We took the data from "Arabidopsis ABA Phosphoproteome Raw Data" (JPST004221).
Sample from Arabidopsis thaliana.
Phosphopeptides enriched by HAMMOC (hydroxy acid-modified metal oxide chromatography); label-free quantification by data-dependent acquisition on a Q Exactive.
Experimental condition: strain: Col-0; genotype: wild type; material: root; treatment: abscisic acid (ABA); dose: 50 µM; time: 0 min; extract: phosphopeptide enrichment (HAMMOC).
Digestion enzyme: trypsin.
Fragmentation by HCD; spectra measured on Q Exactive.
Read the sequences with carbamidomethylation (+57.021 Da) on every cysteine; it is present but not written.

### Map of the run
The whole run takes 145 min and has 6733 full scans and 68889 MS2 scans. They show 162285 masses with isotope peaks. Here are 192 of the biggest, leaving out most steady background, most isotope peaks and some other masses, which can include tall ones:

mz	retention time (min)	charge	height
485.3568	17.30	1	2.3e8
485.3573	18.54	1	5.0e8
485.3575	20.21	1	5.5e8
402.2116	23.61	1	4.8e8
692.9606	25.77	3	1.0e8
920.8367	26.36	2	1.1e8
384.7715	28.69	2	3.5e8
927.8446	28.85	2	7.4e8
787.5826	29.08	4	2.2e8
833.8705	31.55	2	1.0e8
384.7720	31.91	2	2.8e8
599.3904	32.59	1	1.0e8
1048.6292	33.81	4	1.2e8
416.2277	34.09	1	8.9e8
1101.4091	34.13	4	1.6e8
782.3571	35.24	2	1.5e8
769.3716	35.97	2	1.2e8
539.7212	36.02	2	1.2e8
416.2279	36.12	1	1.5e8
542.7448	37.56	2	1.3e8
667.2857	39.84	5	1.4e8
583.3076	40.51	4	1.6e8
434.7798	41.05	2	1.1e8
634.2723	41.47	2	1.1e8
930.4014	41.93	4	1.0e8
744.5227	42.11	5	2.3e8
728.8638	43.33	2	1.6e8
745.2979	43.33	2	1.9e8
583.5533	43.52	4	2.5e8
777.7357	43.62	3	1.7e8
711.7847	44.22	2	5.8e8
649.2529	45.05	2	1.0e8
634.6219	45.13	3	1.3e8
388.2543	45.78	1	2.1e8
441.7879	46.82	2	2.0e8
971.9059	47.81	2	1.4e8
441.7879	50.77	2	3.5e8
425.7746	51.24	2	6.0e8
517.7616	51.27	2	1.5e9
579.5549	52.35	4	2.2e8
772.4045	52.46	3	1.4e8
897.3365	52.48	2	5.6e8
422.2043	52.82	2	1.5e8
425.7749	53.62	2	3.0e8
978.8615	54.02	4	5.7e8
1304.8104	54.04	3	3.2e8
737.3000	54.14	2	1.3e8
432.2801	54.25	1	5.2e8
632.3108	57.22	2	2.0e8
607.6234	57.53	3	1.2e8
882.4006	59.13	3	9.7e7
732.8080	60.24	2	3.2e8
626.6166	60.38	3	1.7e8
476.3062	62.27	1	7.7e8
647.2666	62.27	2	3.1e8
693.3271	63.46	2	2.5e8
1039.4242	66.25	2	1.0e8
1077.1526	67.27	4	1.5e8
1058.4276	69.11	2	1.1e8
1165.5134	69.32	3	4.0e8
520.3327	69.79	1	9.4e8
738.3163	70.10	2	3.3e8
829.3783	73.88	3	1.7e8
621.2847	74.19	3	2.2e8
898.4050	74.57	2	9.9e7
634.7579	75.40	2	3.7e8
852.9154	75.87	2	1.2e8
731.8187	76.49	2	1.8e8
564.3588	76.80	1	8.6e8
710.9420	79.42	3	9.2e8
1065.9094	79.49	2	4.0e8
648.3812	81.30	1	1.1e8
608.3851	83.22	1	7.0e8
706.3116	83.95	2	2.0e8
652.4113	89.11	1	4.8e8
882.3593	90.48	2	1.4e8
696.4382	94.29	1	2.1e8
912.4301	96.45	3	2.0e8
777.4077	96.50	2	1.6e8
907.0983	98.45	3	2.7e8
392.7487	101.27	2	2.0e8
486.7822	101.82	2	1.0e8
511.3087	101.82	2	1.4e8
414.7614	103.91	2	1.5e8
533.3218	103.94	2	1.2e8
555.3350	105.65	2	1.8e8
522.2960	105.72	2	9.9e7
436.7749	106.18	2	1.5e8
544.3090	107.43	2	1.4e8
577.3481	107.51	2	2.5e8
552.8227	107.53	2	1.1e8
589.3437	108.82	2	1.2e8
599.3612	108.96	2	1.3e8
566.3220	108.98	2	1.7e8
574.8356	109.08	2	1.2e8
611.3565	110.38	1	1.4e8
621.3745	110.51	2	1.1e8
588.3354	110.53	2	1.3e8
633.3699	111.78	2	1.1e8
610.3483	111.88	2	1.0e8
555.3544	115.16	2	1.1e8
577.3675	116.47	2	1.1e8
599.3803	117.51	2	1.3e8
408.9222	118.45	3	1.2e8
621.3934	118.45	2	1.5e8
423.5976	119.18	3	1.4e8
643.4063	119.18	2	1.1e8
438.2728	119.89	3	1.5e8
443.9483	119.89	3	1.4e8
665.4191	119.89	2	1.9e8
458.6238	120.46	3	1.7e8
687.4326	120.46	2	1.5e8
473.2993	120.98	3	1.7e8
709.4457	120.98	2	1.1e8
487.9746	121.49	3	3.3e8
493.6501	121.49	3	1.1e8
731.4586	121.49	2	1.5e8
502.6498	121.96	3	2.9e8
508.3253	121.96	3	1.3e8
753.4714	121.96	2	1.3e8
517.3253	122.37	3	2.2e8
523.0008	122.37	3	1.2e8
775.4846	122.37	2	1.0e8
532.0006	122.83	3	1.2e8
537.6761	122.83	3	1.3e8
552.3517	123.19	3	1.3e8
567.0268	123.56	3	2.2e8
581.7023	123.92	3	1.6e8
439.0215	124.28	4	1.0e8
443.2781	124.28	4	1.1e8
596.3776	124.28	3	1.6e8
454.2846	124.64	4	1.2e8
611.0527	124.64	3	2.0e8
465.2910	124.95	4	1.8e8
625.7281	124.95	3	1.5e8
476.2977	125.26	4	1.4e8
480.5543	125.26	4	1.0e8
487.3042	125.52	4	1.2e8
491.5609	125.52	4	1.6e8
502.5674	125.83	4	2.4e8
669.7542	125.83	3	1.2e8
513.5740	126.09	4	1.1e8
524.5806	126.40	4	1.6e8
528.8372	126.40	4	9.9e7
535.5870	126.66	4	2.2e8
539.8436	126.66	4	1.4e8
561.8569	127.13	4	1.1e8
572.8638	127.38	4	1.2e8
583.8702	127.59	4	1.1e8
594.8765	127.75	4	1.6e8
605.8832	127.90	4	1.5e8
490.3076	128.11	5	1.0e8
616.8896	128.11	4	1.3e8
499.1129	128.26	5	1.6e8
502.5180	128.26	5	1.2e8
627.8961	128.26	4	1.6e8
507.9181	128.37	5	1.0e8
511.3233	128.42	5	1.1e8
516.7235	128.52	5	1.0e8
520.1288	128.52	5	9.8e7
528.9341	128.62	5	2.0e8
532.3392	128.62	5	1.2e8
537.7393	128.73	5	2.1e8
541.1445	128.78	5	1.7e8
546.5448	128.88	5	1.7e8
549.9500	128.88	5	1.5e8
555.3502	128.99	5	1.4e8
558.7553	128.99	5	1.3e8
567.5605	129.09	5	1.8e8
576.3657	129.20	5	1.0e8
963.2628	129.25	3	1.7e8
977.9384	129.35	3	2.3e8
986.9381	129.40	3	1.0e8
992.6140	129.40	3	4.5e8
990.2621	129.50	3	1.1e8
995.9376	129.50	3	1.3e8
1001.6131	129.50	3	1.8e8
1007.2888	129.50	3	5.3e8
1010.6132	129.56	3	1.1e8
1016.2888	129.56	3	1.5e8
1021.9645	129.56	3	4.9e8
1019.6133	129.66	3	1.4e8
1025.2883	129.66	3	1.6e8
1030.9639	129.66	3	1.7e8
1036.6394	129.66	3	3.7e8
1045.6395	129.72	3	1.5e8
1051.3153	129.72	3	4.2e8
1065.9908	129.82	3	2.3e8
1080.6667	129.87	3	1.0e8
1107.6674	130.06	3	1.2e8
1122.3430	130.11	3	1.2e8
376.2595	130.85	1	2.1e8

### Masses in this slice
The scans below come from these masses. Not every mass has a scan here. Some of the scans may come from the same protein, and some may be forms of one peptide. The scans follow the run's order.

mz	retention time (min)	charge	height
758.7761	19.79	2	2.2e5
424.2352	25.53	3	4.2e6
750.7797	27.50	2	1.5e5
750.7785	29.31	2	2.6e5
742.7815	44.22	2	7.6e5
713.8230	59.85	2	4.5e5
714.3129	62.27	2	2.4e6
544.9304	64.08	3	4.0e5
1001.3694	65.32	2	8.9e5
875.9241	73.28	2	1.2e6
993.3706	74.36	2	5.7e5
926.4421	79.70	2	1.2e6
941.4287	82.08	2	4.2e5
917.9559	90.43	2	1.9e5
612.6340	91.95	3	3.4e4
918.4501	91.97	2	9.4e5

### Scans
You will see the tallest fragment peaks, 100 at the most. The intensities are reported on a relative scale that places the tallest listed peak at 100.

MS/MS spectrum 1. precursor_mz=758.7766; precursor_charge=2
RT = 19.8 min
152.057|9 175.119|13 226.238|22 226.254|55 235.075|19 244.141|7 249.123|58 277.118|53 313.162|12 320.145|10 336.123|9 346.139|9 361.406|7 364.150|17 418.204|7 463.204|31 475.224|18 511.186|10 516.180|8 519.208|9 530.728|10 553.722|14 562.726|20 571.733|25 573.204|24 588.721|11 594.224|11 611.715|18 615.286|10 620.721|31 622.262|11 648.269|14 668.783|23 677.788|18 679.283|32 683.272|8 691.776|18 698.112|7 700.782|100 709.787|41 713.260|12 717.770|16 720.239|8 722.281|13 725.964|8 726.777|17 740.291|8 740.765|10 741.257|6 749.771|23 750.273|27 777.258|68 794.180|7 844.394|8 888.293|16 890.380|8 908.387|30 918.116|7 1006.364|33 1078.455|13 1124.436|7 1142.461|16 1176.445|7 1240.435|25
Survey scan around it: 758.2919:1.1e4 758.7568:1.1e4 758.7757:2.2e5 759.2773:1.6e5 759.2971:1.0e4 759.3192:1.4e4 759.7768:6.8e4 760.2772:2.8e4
Proposed sequence: FESM[+15.9949]TQGM[+15.9949]GSSS[+79.9663]R (highly likely, 85%); or FESM[+15.9949]TQGM[+15.9949]GSS[+79.9663]SR (less likely, 5%)
Source protein: Protein TONNEAU 1a (TON1A, Q9FQ25)
Peak assignments under the best match:
175.119,y1
235.075,internal-SM[+15.9949]
244.141,y2-H3PO4
249.123,a2
277.118,b2
336.123,internal-SM[+15.9949]T
346.139,b3-H2O
364.150,b3
418.204,y4-H3PO4
475.224,y5-H3PO4
511.186,b4
516.180,y4
571.733,y11-H3PO4++
573.204,y5
588.721,y11-CH4SO++
594.224,b5-H2O
611.715,y11-H2O++
620.721,y11++
622.262,y6-H3PO4
679.283,y7-H3PO4
709.787,p-H3PO4++
713.260,y7-CH4SO
720.239,y6
722.281,b6-H2O
726.777,p-CH4SO++
740.291,b6
749.771,p-H2O++
750.273,p-H2O++ isotope
777.258,y7
888.293,y8-NH3
908.387,y9-H3PO4
1006.364,y9
1142.461,y11-H3PO4
1240.435,y11

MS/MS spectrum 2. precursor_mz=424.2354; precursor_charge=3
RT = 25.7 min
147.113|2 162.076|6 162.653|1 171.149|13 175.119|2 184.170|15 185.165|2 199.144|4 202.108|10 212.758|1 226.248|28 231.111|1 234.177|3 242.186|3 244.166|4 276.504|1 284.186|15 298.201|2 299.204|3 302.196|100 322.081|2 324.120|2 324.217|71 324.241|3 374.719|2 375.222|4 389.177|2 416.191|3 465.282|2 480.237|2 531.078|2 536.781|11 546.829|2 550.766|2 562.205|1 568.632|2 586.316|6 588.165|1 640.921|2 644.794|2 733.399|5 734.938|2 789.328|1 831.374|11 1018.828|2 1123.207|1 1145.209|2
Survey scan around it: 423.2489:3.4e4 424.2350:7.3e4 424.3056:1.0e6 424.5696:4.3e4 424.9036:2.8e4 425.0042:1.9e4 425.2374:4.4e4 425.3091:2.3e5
Proposed sequence: VVLKPVSHS[+79.9663]PK (more likely than not, 75%); or VVLKPVS[+79.9663]HSPK (less likely, 20%)
Source protein: Protein CLMP1 (CLMP1, O48802)
Peak assignments under the best match:
147.113,y1
171.149,a2
199.144,b2
244.166,y2
416.191,y7++
465.282,b9-H3PO4++
480.237,y8++
536.781,y9++
586.316,y10++
733.399,y7-H3PO4
831.374,y7

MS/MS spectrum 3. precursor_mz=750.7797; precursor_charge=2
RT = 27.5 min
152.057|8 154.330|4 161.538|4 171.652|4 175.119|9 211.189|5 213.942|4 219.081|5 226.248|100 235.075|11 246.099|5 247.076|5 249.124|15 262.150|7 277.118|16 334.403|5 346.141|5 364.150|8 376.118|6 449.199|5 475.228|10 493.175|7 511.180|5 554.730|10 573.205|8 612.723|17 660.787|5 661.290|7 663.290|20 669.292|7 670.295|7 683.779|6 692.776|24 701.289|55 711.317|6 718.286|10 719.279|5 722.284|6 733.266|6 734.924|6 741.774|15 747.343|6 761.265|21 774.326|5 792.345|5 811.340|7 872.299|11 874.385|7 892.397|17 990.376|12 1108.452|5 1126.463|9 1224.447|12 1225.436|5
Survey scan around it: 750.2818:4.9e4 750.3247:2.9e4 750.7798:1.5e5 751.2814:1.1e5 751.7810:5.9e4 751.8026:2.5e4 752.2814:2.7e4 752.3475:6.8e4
Relative to scan 1, the neutral mass is about 15.99 Da lighter. Recurring here: scan 1's b2, b3, b4, y1 and y5. Moved by the same mass, divided by the ion's charge: scan 1's y7 to 761.265, y9 to 990.376, y11 to 1224.447, y11++ to 612.723.
Proposed sequence: FESM[+15.9949]TQGMGSS[+79.9663]SR (about even, 60%); or FESM[+15.9949]TQGMGS[+79.9663]SSR (less likely, 30%); or FESM[+15.9949]TQGMGSSS[+79.9663]R (less likely, 10%)
Source protein: Protein TONNEAU 1a (TON1A, Q9FQ25)
Peak assignments under the best match:
175.119,y1
249.124,a2
262.150,y2
277.118,b2
346.141,b3-H2O
364.150,b3
475.228,y5-H3PO4
493.175,b4-H2O
511.180,b4
573.205,y5
612.723,y11++
663.290,y7-H3PO4
722.284,b6-H2O
741.774,p-H2O++
761.265,y7
872.299,y8-NH3
892.397,y9-H3PO4
990.376,y9
1126.463,y11-H3PO4
1224.447,y11

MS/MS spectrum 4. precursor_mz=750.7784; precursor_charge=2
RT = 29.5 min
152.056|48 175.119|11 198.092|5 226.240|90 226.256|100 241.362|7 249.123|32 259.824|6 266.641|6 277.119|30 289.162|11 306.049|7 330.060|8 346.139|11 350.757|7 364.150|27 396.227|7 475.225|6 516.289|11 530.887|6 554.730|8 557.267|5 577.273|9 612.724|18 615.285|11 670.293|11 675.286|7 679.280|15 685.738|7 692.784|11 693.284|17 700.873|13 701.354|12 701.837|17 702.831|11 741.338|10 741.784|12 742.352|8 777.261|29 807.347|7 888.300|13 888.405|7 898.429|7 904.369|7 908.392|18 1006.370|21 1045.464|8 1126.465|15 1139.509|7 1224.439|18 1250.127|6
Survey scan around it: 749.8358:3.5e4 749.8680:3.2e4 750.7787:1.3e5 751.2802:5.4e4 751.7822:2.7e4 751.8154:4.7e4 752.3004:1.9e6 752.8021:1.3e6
Proposed sequence: FESMTQGM[+15.9949]GS[+79.9663]SSR (less likely, 35%); or FESMTQGM[+15.9949]GSSS[+79.9663]R (less likely, 30%); or FESMTQGM[+15.9949]GSS[+79.9663]SR (less likely, 30%)
Source protein: Protein TONNEAU 1a (TON1A, Q9FQ25)
Peak assignments under the best match:
175.119,y1
249.123,a2
277.119,b2
346.139,b3-H2O
364.150,b3
475.225,y5-H3PO4
612.724,y11++
679.280,y7-H3PO4
777.261,y7
807.347,y8-H3PO4
888.300,y8-NH3
908.392,y9-H3PO4
1006.370,y9
1126.465,y11-H3PO4
1224.439,y11

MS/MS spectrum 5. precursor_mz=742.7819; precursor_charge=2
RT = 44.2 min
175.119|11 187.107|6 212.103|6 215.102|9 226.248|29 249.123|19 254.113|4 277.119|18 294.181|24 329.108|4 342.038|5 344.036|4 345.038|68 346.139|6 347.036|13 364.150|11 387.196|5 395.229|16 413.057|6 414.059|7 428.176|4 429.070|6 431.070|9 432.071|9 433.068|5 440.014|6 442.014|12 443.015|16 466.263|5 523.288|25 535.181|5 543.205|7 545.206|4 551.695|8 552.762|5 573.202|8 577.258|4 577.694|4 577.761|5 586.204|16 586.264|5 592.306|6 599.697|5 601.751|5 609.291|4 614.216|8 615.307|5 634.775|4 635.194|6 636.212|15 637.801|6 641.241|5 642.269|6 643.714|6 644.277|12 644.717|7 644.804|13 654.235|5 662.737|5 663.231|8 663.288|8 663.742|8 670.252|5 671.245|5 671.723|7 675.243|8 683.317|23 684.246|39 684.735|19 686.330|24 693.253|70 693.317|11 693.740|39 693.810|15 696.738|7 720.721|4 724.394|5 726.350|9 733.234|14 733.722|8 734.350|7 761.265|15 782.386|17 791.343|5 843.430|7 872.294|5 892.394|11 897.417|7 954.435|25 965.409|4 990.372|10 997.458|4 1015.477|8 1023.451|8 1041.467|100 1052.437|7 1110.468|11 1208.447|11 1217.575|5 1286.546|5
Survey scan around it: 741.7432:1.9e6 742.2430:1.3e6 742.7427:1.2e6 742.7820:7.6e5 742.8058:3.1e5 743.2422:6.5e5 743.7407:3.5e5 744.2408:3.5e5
Proposed sequence: FESMTQGMGS[+79.9663]SSR (less likely, 30%); or FESMTQGMGSSS[+79.9663]R (less likely, 30%); or FESMTQGMGSS[+79.9663]SR (less likely, 30%)
Source protein: Protein TONNEAU 1a (TON1A, Q9FQ25)
Peak assignments under the best match:
175.119,y1
249.123,a2
277.119,b2
346.139,b3-H2O
364.150,b3
573.202,y5
663.288,y7-H3PO4
761.265,y7
791.343,y8-H3PO4
872.294,y8-NH3
892.394,y9-H3PO4
990.372,y9
1110.468,y11-H3PO4
1208.447,y11

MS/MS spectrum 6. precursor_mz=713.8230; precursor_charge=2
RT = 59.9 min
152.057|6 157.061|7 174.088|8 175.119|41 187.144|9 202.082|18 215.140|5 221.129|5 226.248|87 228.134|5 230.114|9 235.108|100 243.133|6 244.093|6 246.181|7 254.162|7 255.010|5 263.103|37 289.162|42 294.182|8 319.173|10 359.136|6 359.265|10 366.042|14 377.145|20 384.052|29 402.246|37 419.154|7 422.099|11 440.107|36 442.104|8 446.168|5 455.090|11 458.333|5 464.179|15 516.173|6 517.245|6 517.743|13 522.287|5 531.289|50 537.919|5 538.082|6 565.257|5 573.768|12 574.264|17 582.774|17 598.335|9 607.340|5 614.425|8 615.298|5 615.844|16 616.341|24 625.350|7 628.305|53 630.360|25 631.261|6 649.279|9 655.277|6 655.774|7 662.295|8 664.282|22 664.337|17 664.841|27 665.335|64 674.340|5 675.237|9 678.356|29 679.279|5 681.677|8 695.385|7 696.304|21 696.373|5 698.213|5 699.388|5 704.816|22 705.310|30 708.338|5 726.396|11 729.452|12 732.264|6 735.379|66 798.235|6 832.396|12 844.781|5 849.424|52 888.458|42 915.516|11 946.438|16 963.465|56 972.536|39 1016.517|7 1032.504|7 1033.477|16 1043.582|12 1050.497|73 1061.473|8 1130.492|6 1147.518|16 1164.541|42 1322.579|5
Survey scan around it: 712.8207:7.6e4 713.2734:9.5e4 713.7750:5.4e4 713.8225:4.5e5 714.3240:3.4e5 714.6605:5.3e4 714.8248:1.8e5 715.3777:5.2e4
Proposed sequence: DFNSNNGFELNR (almost certain, 99%)
Source protein: Protein TONNEAU 1a (TON1A, Q9FQ25)
Peak assignments:
174.088,internal-NS-CO
175.119,y1
202.082,internal-NS
215.140,internal-EL-CO
228.134,internal-LN
235.108,a2
243.133,internal-EL
263.103,b2
289.162,y2
359.136,b3-H2O
377.145,b3
402.246,y3
446.168,b4-H2O
464.179,b4
531.289,y4
573.768,y10-H2O++
574.264,y10-NH3++
582.774,y10++
675.237,b6-NH3
678.356,y5
704.816,p-H2O++
705.310,p-NH3++
732.264,b7-NH3
735.379,y6
832.396,y7-NH3
849.424,y7
946.438,y8-NH3
963.465,y8
1033.477,y9-NH3
1050.497,y9
1147.518,y10-NH3
1164.541,y10

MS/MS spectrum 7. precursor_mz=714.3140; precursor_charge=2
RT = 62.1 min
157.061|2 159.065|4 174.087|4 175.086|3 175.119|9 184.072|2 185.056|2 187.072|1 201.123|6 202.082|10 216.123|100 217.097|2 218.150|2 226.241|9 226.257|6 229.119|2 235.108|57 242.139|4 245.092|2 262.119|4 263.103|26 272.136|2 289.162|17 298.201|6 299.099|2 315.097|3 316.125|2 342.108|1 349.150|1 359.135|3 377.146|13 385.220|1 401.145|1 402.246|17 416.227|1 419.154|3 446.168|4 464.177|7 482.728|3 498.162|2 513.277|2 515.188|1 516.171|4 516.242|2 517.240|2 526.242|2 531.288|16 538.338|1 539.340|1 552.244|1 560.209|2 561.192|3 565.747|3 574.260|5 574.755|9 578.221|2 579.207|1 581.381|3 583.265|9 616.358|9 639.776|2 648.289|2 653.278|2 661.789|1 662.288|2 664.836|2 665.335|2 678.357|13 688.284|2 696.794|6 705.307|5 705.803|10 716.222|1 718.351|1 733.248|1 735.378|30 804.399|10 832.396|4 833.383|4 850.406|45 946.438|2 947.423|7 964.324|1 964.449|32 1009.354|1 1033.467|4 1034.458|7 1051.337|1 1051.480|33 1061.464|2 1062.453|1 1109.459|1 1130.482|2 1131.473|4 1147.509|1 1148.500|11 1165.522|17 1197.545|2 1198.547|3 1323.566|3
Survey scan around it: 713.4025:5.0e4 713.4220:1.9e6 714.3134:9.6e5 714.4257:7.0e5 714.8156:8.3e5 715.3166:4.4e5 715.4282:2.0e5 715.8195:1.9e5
Relative to scan 6, the neutral mass is about 0.98 Da heavier. The peaks in common include scan 6's b3, b4, y1, y2, y3, y4, y5 and y6. Shifted by that mass, divided by the ion's charge: that scan's y7 to 850.406, y8 to 964.449, y9 to 1051.480, y10 to 1165.522, y10++ to 583.265.
Proposed sequence: DFNSNN[+0.9840]GFELNR (almost certain, 99%)
Source protein: Protein TONNEAU 1a (TON1A, Q9FQ25)
Peak assignments:
174.087,internal-NS-CO
175.119,y1
184.072,internal-NS-H2O
202.082,internal-NS
235.108,a2
245.092,b2-H2O
262.119,internal-FN
263.103,b2
272.136,y2-NH3
289.162,y2
316.125,internal-NSN
349.150,a3
359.135,b3-H2O
377.146,b3
385.220,y3-NH3
402.246,y3
446.168,b4-H2O
464.177,b4
482.728,y8++
513.277,y4-H2O
517.240,y9-H2O++
526.242,y9++
531.288,y4
560.209,b5-H2O
561.192,b5-NH3
574.260,y10-H2O++
574.755,y10-NH3++
578.221,b5
583.265,y10++
648.289,y11-NH3++
678.357,y5
705.307,p-H2O++
705.803,p-NH3++
718.351,y6-NH3
733.248,b7-NH3
735.378,y6
832.396,y7-H2O
833.383,y7-NH3
850.406,y7
946.438,y8-H2O
947.423,y8-NH3
964.449,y8
1009.354,b9-NH3
1033.467,y9-H2O
1034.458,y9-NH3
1051.480,y9
1147.509,y10-H2O
1148.500,y10-NH3
1165.522,y10

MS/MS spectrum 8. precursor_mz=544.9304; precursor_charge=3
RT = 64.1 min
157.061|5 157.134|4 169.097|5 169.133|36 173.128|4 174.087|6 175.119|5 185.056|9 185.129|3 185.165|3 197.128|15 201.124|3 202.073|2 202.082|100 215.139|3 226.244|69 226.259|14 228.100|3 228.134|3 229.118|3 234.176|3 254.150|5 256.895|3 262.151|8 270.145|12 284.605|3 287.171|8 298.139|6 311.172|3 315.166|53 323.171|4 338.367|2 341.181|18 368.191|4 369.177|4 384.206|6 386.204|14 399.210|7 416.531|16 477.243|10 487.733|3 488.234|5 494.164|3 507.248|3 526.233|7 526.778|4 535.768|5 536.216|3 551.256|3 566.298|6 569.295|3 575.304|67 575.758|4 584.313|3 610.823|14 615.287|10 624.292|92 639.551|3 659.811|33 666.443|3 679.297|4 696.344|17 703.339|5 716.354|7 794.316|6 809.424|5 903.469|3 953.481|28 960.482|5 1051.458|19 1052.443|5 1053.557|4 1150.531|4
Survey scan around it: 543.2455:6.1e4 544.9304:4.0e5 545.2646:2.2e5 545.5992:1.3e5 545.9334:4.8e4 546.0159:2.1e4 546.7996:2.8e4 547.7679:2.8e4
Proposed sequence: SNLAPVGSIDS[+79.9663]LHSR (almost certain, 99%)
Source protein: Vacuolar fusion protein CCZ1 homolog A (CCZ1A, F4I2S4)
Peak assignments:
157.134,internal-LA-CO
169.097,internal-AP
169.133,internal-PV-CO
173.128,internal-SI-CO
174.087,a2
175.119,y1
185.056,b2-NH3
185.129,internal-LA
197.128,internal-PV
201.124,internal-SI
202.082,b2
228.134,internal-NL
229.118,internal-ID
254.150,internal-PVG
262.151,y2
287.171,a3
298.139,b3-NH3
315.166,b3
341.181,internal-PVGS
368.191,b4-H2O
369.177,b4-NH3
386.204,b4
399.210,y3
477.243,y9-H3PO4++
526.233,y9++
526.778,y10-H3PO4++
569.295,internal-PVGSID
575.304,y11-H3PO4++
610.823,y12-H3PO4++
615.287,y11-H2O++
624.292,y11++
659.811,y12++
679.297,y5
696.344,y6-H3PO4
716.354,y13++
794.316,y6
809.424,y7-H3PO4
953.481,y9-H3PO4
1051.458,y9
1150.531,y10

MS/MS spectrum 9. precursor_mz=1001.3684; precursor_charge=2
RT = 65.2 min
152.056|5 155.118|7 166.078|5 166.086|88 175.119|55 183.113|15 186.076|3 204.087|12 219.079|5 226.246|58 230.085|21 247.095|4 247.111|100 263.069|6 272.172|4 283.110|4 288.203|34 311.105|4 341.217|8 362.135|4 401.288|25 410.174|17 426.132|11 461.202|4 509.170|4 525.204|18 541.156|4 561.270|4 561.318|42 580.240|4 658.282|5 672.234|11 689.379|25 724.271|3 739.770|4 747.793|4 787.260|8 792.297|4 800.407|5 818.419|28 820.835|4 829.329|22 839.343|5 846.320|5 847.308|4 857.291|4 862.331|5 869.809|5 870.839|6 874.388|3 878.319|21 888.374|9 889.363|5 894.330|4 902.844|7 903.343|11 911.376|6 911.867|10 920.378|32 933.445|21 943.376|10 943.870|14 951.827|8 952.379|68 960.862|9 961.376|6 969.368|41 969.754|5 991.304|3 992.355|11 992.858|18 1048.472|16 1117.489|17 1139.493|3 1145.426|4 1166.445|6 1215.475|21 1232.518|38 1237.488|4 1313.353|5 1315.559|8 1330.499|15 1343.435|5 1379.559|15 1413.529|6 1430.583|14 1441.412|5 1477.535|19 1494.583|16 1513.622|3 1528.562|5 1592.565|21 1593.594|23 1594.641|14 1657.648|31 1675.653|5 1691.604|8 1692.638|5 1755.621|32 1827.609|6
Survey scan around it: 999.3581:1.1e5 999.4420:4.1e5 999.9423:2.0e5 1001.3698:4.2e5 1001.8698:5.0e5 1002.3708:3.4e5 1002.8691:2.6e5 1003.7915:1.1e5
Proposed sequence: VM[+15.9949]YDM[+15.9949]DS[+79.9663]DDEQCLLR (almost certain, 99%)
Source protein: Enhancer of polycomb-like protein (F4D11.180, O65537)
Peak assignments:
175.119,y1
183.113,b2-CH4SO
247.111,b2
263.069,internal-DM[+15.9949]
283.110,internal-M[+15.9949]Y-CO
288.203,y2
311.105,internal-M[+15.9949]Y
401.288,y3
410.174,b3
426.132,internal-M[+15.9949]YD
461.202,b4-CH4SO
525.204,b4
541.156,internal-YDM[+15.9949]D
561.318,y4
672.234,b5
689.379,y5
747.793,y12-H3PO4++
787.260,b6
800.407,y6-H2O
818.419,y6
829.329,y13-H3PO4++
846.320,y13-CH4SO++
869.809,y13-NH3++
878.319,y13++
902.844,y14-H3PO4++
903.343,y14-H3PO4++ isotope
933.445,y7
951.827,y14++
952.379,p-H3PO4++
969.368,p-CH4SO++
992.355,p-H2O++
992.858,p-NH3++
1048.472,y8
1117.489,y9-H3PO4
1215.475,y9
1232.518,y10-H3PO4
1313.353,b10
1330.499,y10
1343.435,b11-H3PO4
1379.559,y11-H3PO4
1413.529,y11-CH4SO
1441.412,b11
1477.535,y11
1494.583,y12-H3PO4
1528.562,y12-CH4SO
1592.565,y12
1657.648,y13-H3PO4
1755.621,y13
1827.609,b14

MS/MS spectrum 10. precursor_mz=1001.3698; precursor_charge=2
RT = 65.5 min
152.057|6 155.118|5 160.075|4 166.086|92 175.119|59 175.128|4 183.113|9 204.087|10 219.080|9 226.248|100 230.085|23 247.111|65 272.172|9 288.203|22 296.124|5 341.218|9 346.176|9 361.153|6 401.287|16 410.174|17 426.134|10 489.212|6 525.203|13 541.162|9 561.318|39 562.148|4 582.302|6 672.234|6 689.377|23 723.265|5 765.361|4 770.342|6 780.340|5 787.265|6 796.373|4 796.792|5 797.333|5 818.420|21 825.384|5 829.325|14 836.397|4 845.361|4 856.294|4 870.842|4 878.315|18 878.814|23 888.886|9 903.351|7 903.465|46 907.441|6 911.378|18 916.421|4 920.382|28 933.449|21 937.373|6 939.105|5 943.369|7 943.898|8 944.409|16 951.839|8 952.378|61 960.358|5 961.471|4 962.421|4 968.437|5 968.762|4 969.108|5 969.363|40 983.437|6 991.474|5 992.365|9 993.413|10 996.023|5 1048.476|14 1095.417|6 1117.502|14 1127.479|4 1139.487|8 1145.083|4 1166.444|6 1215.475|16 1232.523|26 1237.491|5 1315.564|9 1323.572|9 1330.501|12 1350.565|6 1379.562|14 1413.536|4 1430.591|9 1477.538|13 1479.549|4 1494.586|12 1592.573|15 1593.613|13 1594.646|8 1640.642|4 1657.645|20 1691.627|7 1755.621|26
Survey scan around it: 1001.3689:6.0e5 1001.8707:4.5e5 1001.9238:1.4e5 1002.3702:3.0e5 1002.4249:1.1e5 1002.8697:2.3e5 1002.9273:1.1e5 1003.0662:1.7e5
The same precursor as scan 9 and at about the same time. Recurring here: that scan's y8, y9, y10, y11, y12, y13, y13++ and y14++.
Proposed sequence: VM[+15.9949]YDM[+15.9949]DS[+79.9663]DDEQCLLR (almost certain, 99%)
Source protein: Enhancer of polycomb-like protein (F4D11.180, O65537)
Peak assignments:
175.119,y1
183.113,b2-CH4SO
247.111,b2
288.203,y2
346.176,b3-CH4SO
401.287,y3
410.174,b3
426.134,internal-M[+15.9949]YD
525.203,b4
541.162,internal-YDM[+15.9949]D
561.318,y4
672.234,b5
689.377,y5
723.265,b6-CH4SO
787.265,b6
796.792,y12++
818.420,y6
829.325,y13-H3PO4++
856.294,b7-H3PO4
878.315,y13++
878.814,y13++ isotope
916.421,y7-NH3
933.449,y7
951.839,y14++
952.378,p-H3PO4++
969.363,p-CH4SO++
992.365,p-H2O++
1048.476,y8
1117.502,y9-H3PO4
1215.475,y9
1232.523,y10-H3PO4
1330.501,y10
1379.562,y11-H3PO4
1413.536,y11-CH4SO
1477.538,y11
1494.586,y12-H3PO4
1592.573,y12
1657.645,y13-H3PO4
1691.627,y13-CH4SO
1755.621,y13

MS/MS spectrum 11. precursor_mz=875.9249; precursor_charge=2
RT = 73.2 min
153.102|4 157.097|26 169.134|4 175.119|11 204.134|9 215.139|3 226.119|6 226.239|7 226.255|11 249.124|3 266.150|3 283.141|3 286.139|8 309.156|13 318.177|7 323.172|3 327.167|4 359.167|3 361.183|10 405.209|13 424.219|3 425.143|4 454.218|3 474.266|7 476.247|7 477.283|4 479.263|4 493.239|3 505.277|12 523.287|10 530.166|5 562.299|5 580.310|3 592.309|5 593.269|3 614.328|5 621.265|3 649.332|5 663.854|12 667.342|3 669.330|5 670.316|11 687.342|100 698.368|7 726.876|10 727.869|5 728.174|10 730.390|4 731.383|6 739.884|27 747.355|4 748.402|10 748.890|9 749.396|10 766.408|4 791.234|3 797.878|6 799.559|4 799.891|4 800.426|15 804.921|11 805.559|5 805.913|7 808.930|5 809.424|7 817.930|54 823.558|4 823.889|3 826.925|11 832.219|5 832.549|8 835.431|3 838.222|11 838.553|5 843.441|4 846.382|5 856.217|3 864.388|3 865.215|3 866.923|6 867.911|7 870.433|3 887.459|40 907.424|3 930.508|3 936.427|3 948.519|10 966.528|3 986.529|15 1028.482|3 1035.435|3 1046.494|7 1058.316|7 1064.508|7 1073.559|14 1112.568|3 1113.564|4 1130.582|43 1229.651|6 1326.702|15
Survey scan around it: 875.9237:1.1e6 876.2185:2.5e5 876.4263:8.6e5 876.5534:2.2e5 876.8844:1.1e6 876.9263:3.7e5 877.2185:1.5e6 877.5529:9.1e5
Proposed sequence: GVTS[+79.9663]PVGSVSLPNASNGK (almost certain, 99%)
Source protein: Protein CLMP1 (CLMP1, O48802)
Peak assignments:
157.097,b2
204.134,y2
283.141,internal-PNA
318.177,y3
327.167,b4-H3PO4
405.209,y4
424.219,b5-H3PO4
425.143,b4
476.247,y5
523.287,b6-H3PO4
580.310,b7-H3PO4
593.269,a6
621.265,b6
663.854,y14++
667.342,b8-H3PO4
669.330,y7-H2O
670.316,y7-NH3
687.342,y7
698.368,y15-H3PO4++
747.355,y15++
748.890,y16-H3PO4++
749.396,y16-H3PO4++ isotope
766.408,b9-H3PO4
797.878,y16++
800.426,y8
846.382,b9-H2O
864.388,b9
866.923,p-H2O++
870.433,y9-NH3
887.459,y9
966.528,b11-H3PO4
986.529,y10
1046.494,b11-H2O
1064.508,b11
1073.559,y11
1112.568,y12-H2O
1113.564,y12-NH3
1130.582,y12
1229.651,y13
1326.702,y14

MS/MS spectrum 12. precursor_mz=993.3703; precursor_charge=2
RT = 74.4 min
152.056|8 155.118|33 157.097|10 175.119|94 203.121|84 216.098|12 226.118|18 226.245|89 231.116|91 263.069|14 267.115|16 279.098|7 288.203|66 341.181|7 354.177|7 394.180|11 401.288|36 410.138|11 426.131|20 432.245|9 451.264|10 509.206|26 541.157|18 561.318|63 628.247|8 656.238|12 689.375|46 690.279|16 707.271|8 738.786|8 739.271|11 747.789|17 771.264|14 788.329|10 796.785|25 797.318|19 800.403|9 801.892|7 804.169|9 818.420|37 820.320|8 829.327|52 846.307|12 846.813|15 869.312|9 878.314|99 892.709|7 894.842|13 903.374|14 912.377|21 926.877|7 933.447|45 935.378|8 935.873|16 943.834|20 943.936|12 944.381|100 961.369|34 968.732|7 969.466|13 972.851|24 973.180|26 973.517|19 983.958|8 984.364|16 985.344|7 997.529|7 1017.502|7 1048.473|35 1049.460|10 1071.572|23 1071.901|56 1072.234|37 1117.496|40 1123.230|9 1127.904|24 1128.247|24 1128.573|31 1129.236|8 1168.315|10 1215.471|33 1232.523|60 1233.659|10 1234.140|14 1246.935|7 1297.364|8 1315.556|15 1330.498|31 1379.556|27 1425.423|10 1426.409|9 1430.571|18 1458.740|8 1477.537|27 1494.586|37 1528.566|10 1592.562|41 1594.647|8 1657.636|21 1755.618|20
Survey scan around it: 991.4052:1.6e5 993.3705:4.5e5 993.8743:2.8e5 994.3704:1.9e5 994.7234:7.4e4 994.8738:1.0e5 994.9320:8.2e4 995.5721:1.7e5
Compared with scan 9, this peptide measures about 16.00 Da lighter. The peaks in common include that scan's y7, y8, y9, y10, y11, y12, y13 and y13++. Moved by the same mass: scan 9's b2 to 231.116, b3 to 394.180, b4 to 509.206, b5 to 656.238, b6 to 771.264.
Proposed sequence: VMYDM[+15.9949]DS[+79.9663]DDEQCLLR (almost certain, 99%)
Source protein: Enhancer of polycomb-like protein (F4D11.180, O65537)
Peak assignments:
175.119,y1
203.121,a2
231.116,b2
263.069,internal-DM[+15.9949]
279.098,internal-YD
288.203,y2
394.180,b3
401.288,y3
410.138,internal-MYD
426.131,internal-YDM[+15.9949]
509.206,b4
541.157,internal-YDM[+15.9949]D
561.318,y4
628.247,a5
656.238,b5
689.375,y5
690.279,y11-H3PO4++
707.271,y11-CH4SO++
739.271,y11++
747.789,y12-H3PO4++
771.264,b6
796.785,y12++
800.403,y6-H2O
818.420,y6
829.327,y13-H3PO4++
869.312,y13-H2O++
878.314,y13++
894.842,y14-H3PO4++
933.447,y7
943.834,y14++
944.381,p-H3PO4++
961.369,p-CH4SO++
984.364,p-H2O++
1048.473,y8
1117.496,y9-H3PO4
1168.315,b9
1215.471,y9
1232.523,y10-H3PO4
1297.364,b10
1330.498,y10
1379.556,y11-H3PO4
1425.423,b11
1477.537,y11
1494.586,y12-H3PO4
1528.566,y12-CH4SO
1592.562,y12
1657.636,y13-H3PO4
1755.618,y13

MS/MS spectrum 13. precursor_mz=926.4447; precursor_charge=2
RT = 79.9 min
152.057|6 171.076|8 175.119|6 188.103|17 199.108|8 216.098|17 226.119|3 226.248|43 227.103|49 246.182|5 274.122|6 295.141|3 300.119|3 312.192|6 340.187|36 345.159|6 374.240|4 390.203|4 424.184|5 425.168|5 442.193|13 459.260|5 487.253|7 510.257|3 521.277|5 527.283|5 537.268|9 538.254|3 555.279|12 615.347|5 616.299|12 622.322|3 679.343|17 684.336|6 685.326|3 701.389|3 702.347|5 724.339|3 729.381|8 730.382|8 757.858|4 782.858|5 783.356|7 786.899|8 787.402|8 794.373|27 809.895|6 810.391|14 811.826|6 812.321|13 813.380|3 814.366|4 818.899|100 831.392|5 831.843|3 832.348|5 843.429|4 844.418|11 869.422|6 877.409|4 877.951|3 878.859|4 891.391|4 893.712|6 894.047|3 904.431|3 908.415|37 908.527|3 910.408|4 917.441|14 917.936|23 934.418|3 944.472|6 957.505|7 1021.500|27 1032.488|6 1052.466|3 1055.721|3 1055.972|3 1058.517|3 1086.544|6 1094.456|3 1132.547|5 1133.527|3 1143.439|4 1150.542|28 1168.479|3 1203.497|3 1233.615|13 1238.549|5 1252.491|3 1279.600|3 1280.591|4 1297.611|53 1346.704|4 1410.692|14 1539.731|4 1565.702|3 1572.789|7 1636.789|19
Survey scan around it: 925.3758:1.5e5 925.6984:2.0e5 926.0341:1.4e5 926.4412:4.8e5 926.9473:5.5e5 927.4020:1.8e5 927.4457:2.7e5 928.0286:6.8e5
Proposed sequence: NTPEIFELNN[+0.9840]GTM[+15.9949]QVK (almost certain, 99%)
Source protein: hypothetical protein (AT9943_LOCUS11343, A0A7G2EMF1)
Peak assignments:
188.103,a2
199.108,internal-TP
216.098,b2
227.103,internal-PE
246.182,y2
295.141,b3-H2O
340.187,internal-PEI
374.240,y3
390.203,internal-EIF
424.184,b4-H2O
425.168,b4-NH3
442.193,b4
487.253,internal-PEIF
521.277,y4
527.283,a5
537.268,b5-H2O
538.254,b5-NH3
555.279,b5
615.347,y6-CH4SO
616.299,internal-PEIFE
622.322,y5
679.343,y6
684.336,b6-H2O
685.326,b6-NH3
702.347,b6
729.381,internal-PEIFEL
786.899,y14-CH4SO++
787.402,y14-CH4SO++ isotope
794.373,y7
809.895,y14-H2O++
810.391,y14-NH3++
813.380,b7-H2O
814.366,b7-NH3
818.899,y14++
831.392,b7
844.418,y8-CH4SO
869.422,y15++
891.391,y8-NH3
908.415,y8
917.441,p-H2O++
917.936,p-NH3++
944.472,b8
957.505,y9-CH4SO
1021.500,y9
1058.517,b9
1086.544,y10-CH4SO
1150.542,y10
1233.615,y11-CH4SO
1279.600,y11-H2O
1280.591,y11-NH3
1297.611,y11
1346.704,y12-CH4SO
1410.692,y12
1539.731,y13
1572.789,y14-CH4SO
1636.789,y14

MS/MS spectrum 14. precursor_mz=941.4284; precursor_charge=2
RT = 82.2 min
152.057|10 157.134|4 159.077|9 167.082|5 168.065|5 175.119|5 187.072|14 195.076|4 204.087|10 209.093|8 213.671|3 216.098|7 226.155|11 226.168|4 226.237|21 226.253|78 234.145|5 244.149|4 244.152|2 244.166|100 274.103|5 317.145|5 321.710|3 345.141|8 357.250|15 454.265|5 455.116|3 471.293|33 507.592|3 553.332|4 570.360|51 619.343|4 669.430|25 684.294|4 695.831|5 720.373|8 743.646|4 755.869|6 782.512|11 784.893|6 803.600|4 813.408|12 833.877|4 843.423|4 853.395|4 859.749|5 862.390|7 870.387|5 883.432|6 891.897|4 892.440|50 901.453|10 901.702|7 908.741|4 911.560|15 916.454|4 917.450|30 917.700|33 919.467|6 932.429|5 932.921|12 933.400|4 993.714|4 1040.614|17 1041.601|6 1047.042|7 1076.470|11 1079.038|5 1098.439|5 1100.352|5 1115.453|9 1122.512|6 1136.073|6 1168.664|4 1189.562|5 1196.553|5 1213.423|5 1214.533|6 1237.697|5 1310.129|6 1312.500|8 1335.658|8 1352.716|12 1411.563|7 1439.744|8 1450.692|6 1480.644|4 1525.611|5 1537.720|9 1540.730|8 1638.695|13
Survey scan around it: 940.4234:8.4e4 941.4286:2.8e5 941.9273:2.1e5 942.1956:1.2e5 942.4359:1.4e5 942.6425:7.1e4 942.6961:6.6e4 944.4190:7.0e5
Proposed sequence: SAGESDS[+79.9663]QEELVVNIPK (almost certain, 99%)
Source protein: Enhancer of polycomb-like protein (F4D11.180, O65537)
Peak assignments:
159.077,b2
187.072,internal-GE
216.098,b3
226.155,y2-H2O
244.166,y2
274.103,internal-GES
317.145,a4
345.141,b4
357.250,y3
454.265,y4-NH3
471.293,y4
553.332,y5-NH3
570.360,y5
619.343,y11-H3PO4++
669.430,y6
720.373,y13-H3PO4++
782.512,y7
784.893,y14-H3PO4++
813.408,y15-H3PO4++
833.877,y14++
853.395,y15-H2O++
862.390,y15++
892.440,p-H3PO4++
911.560,y8
932.429,p-H2O++
932.921,p-NH3++
1040.614,y9
1100.352,b10
1115.453,b11-H3PO4
1168.664,y10
1213.423,b11
1214.533,b12-H3PO4
1237.697,y11-H3PO4
1312.500,b12
1335.658,y11
1352.716,y12-H3PO4
1411.563,b13
1439.744,y13-H3PO4
1450.692,y12
1525.611,b14
1537.720,y13
1540.730,b15-H3PO4
1638.695,b15

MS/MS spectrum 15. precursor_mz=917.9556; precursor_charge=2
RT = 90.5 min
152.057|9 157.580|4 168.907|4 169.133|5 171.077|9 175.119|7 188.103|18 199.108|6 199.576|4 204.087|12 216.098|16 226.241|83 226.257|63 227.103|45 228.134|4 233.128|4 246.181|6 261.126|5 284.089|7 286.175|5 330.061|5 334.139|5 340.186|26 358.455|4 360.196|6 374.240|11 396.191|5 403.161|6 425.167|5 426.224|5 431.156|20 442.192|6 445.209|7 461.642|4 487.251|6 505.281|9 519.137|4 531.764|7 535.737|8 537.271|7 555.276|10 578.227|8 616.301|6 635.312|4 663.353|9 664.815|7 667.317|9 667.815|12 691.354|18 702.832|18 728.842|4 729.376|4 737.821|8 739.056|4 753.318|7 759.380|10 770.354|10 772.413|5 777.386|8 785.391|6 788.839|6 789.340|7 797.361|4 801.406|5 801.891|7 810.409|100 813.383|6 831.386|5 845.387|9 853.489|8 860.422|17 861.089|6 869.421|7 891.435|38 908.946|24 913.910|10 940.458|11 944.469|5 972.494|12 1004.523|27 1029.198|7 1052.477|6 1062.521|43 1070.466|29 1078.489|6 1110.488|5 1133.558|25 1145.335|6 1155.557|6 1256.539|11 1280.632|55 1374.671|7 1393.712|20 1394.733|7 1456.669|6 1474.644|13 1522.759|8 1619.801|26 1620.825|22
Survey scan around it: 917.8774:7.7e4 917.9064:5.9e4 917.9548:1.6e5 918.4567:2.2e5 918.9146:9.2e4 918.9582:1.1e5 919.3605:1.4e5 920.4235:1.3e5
Compared with scan 13, the neutral mass is about 16.98 Da lighter. Recurring here: that scan's b2, b4, b5, b7, b8, y2 and y3. Moved by the same mass: scan 13's y7 to 777.386, y8 to 891.435, y9 to 1004.523, y10 to 1133.558, y11 to 1280.632.
Proposed sequence: NTPEIFELNNGTMQVK (almost certain, 99%)
Source protein: hypothetical protein (AT9943_LOCUS11343, A0A7G2EMF1)
Peak assignments:
188.103,a2
216.098,b2
246.181,y2
340.186,internal-PEI
374.240,y3
425.167,b4-NH3
442.192,b4
487.251,internal-PEIF
505.281,y4
537.271,b5-H2O
555.276,b5
616.301,internal-PEIFE
663.353,y6
729.376,internal-PEIFEL
759.380,y7-H2O
777.386,y7
801.406,y14-H2O++
801.891,y14-NH3++
810.409,y14++
813.383,b7-H2O
831.386,b7
891.435,y8
908.946,p-H2O++
944.469,b8
1004.523,y9
1133.558,y10
1280.632,y11
1393.712,y12
1522.759,y13
1619.801,y14
Probably mixed in: DKYANPEIM[+15.9949]IMENGYGEELGASDSVAVGTADHNR, 4+, precursor 918.17. Ions: y1 175.119, y7 770.354, y8 869.421, y9 940.458, b9 1078.489, y15 1456.669

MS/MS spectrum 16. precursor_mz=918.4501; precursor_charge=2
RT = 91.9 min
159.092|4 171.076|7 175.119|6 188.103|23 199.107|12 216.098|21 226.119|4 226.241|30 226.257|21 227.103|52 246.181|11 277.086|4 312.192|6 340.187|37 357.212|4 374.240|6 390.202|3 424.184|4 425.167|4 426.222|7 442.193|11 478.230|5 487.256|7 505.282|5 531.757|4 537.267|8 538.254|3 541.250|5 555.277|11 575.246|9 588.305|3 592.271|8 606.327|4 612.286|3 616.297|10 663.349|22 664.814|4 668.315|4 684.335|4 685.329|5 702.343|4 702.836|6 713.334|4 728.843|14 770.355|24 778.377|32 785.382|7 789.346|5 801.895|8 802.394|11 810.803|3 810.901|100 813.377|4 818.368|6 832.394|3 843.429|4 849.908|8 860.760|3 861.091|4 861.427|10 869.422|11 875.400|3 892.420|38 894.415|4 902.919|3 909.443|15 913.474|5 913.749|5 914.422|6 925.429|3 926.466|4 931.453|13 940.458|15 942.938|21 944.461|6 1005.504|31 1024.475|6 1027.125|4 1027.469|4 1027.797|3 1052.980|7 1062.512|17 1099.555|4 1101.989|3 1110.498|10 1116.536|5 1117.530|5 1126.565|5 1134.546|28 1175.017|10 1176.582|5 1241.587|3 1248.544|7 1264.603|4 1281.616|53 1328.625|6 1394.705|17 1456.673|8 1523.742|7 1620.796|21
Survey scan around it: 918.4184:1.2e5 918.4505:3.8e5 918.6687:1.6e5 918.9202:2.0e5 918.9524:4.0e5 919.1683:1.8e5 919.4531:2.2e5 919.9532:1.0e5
Compared with scan 15, this peptide measures about 0.99 Da heavier. Shared peaks include scan 15's b2, b4, b5, y2, y3, y4 and y6. Shifted by that mass: scan 15's y7 to 778.377, y8 to 892.420, y9 to 1005.504, y10 to 1134.546, y11 to 1281.616.
Proposed sequence: NTPEIFELNN[+0.9840]GTMQVK (almost certain, 99%)
Source protein: hypothetical protein (AT9943_LOCUS11343, A0A7G2EMF1)
Peak assignments:
188.103,a2
199.107,internal-TP
216.098,b2
227.103,internal-PE
246.181,y2
340.187,internal-PEI
357.212,y3-NH3
374.240,y3
390.202,internal-EIF
424.184,b4-H2O
425.167,b4-NH3
442.193,b4
487.256,internal-PEIF
505.282,y4
537.267,b5-H2O
538.254,b5-NH3
555.277,b5
606.327,y5
616.297,internal-PEIFE
663.349,y6
684.335,b6-H2O
702.343,b6
778.377,y7
801.895,y14-H2O++
802.394,y14-NH3++
810.901,y14++
813.377,b7-H2O
861.427,y15++
875.400,y8-NH3
892.420,y8
909.443,p-H2O++
926.466,b8-H2O
1005.504,y9
1116.536,y10-H2O
1117.530,y10-NH3
1134.546,y10
1281.616,y11
1394.705,y12
1523.742,y13
1620.796,y14

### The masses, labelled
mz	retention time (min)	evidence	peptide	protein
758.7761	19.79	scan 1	FESM[+15.9949]TQGM[+15.9949]GSSS[+79.9663]R (site uncertain)	TON1A
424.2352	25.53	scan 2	VVLKPVSHS[+79.9663]PK (site uncertain)	CLMP1
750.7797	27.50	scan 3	FESM[+15.9949]TQGMGSS[+79.9663]SR (site uncertain)	TON1A
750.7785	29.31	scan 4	FESMTQGM[+15.9949]GS[+79.9663]SSR (site uncertain)	TON1A
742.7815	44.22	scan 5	FESMTQGMGS[+79.9663]SSR (site uncertain)	TON1A
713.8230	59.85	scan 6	DFNSNNGFELNR	TON1A
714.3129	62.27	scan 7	DFNSNN[+0.9840]GFELNR	TON1A
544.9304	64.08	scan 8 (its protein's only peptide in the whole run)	SNLAPVGSIDS[+79.9663]LHSR	CCZ1A (rests on one peptide)
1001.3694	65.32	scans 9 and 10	VM[+15.9949]YDM[+15.9949]DS[+79.9663]DDEQCLLR	F4D11.180
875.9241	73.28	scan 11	GVTS[+79.9663]PVGSVSLPNASNGK	CLMP1
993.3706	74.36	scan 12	VMYDM[+15.9949]DS[+79.9663]DDEQCLLR	F4D11.180
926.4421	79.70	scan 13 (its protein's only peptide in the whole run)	NTPEIFELNN[+0.9840]GTM[+15.9949]QVK	hypothetical protein (A0A7G2EMF1) (rests on one peptide)
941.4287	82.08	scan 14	SAGESDS[+79.9663]QEELVVNIPK	F4D11.180
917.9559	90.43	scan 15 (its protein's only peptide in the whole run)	NTPEIFELNNGTMQVK	hypothetical protein (A0A7G2EMF1) (rests on one peptide)
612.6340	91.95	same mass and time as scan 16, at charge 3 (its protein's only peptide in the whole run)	NTPEIFELNN[+0.9840]GTMQVK	hypothetical protein (A0A7G2EMF1) (rests on one peptide)
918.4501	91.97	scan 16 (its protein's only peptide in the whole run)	NTPEIFELNN[+0.9840]GTMQVK	hypothetical protein (A0A7G2EMF1) (rests on one peptide)

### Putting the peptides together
- Scans 1, 3, 4, 5, 6 and 7: 2 peptides of Protein TONNEAU 1a (TON1A, Q9FQ25). These scans cover residues 114-125 and 143-155 of its 260 residues.
- Scans 2 and 11: 2 peptides of Protein CLMP1 (CLMP1, O48802). These scans cover residues 213-230 and 255-265 of its 751 residues.
- Scans 9, 10, 12 and 14: 2 peptides of Enhancer of polycomb-like protein (F4D11.180, O65537). These scans cover residues 149-165 and 1191-1205 of its 1544 residues.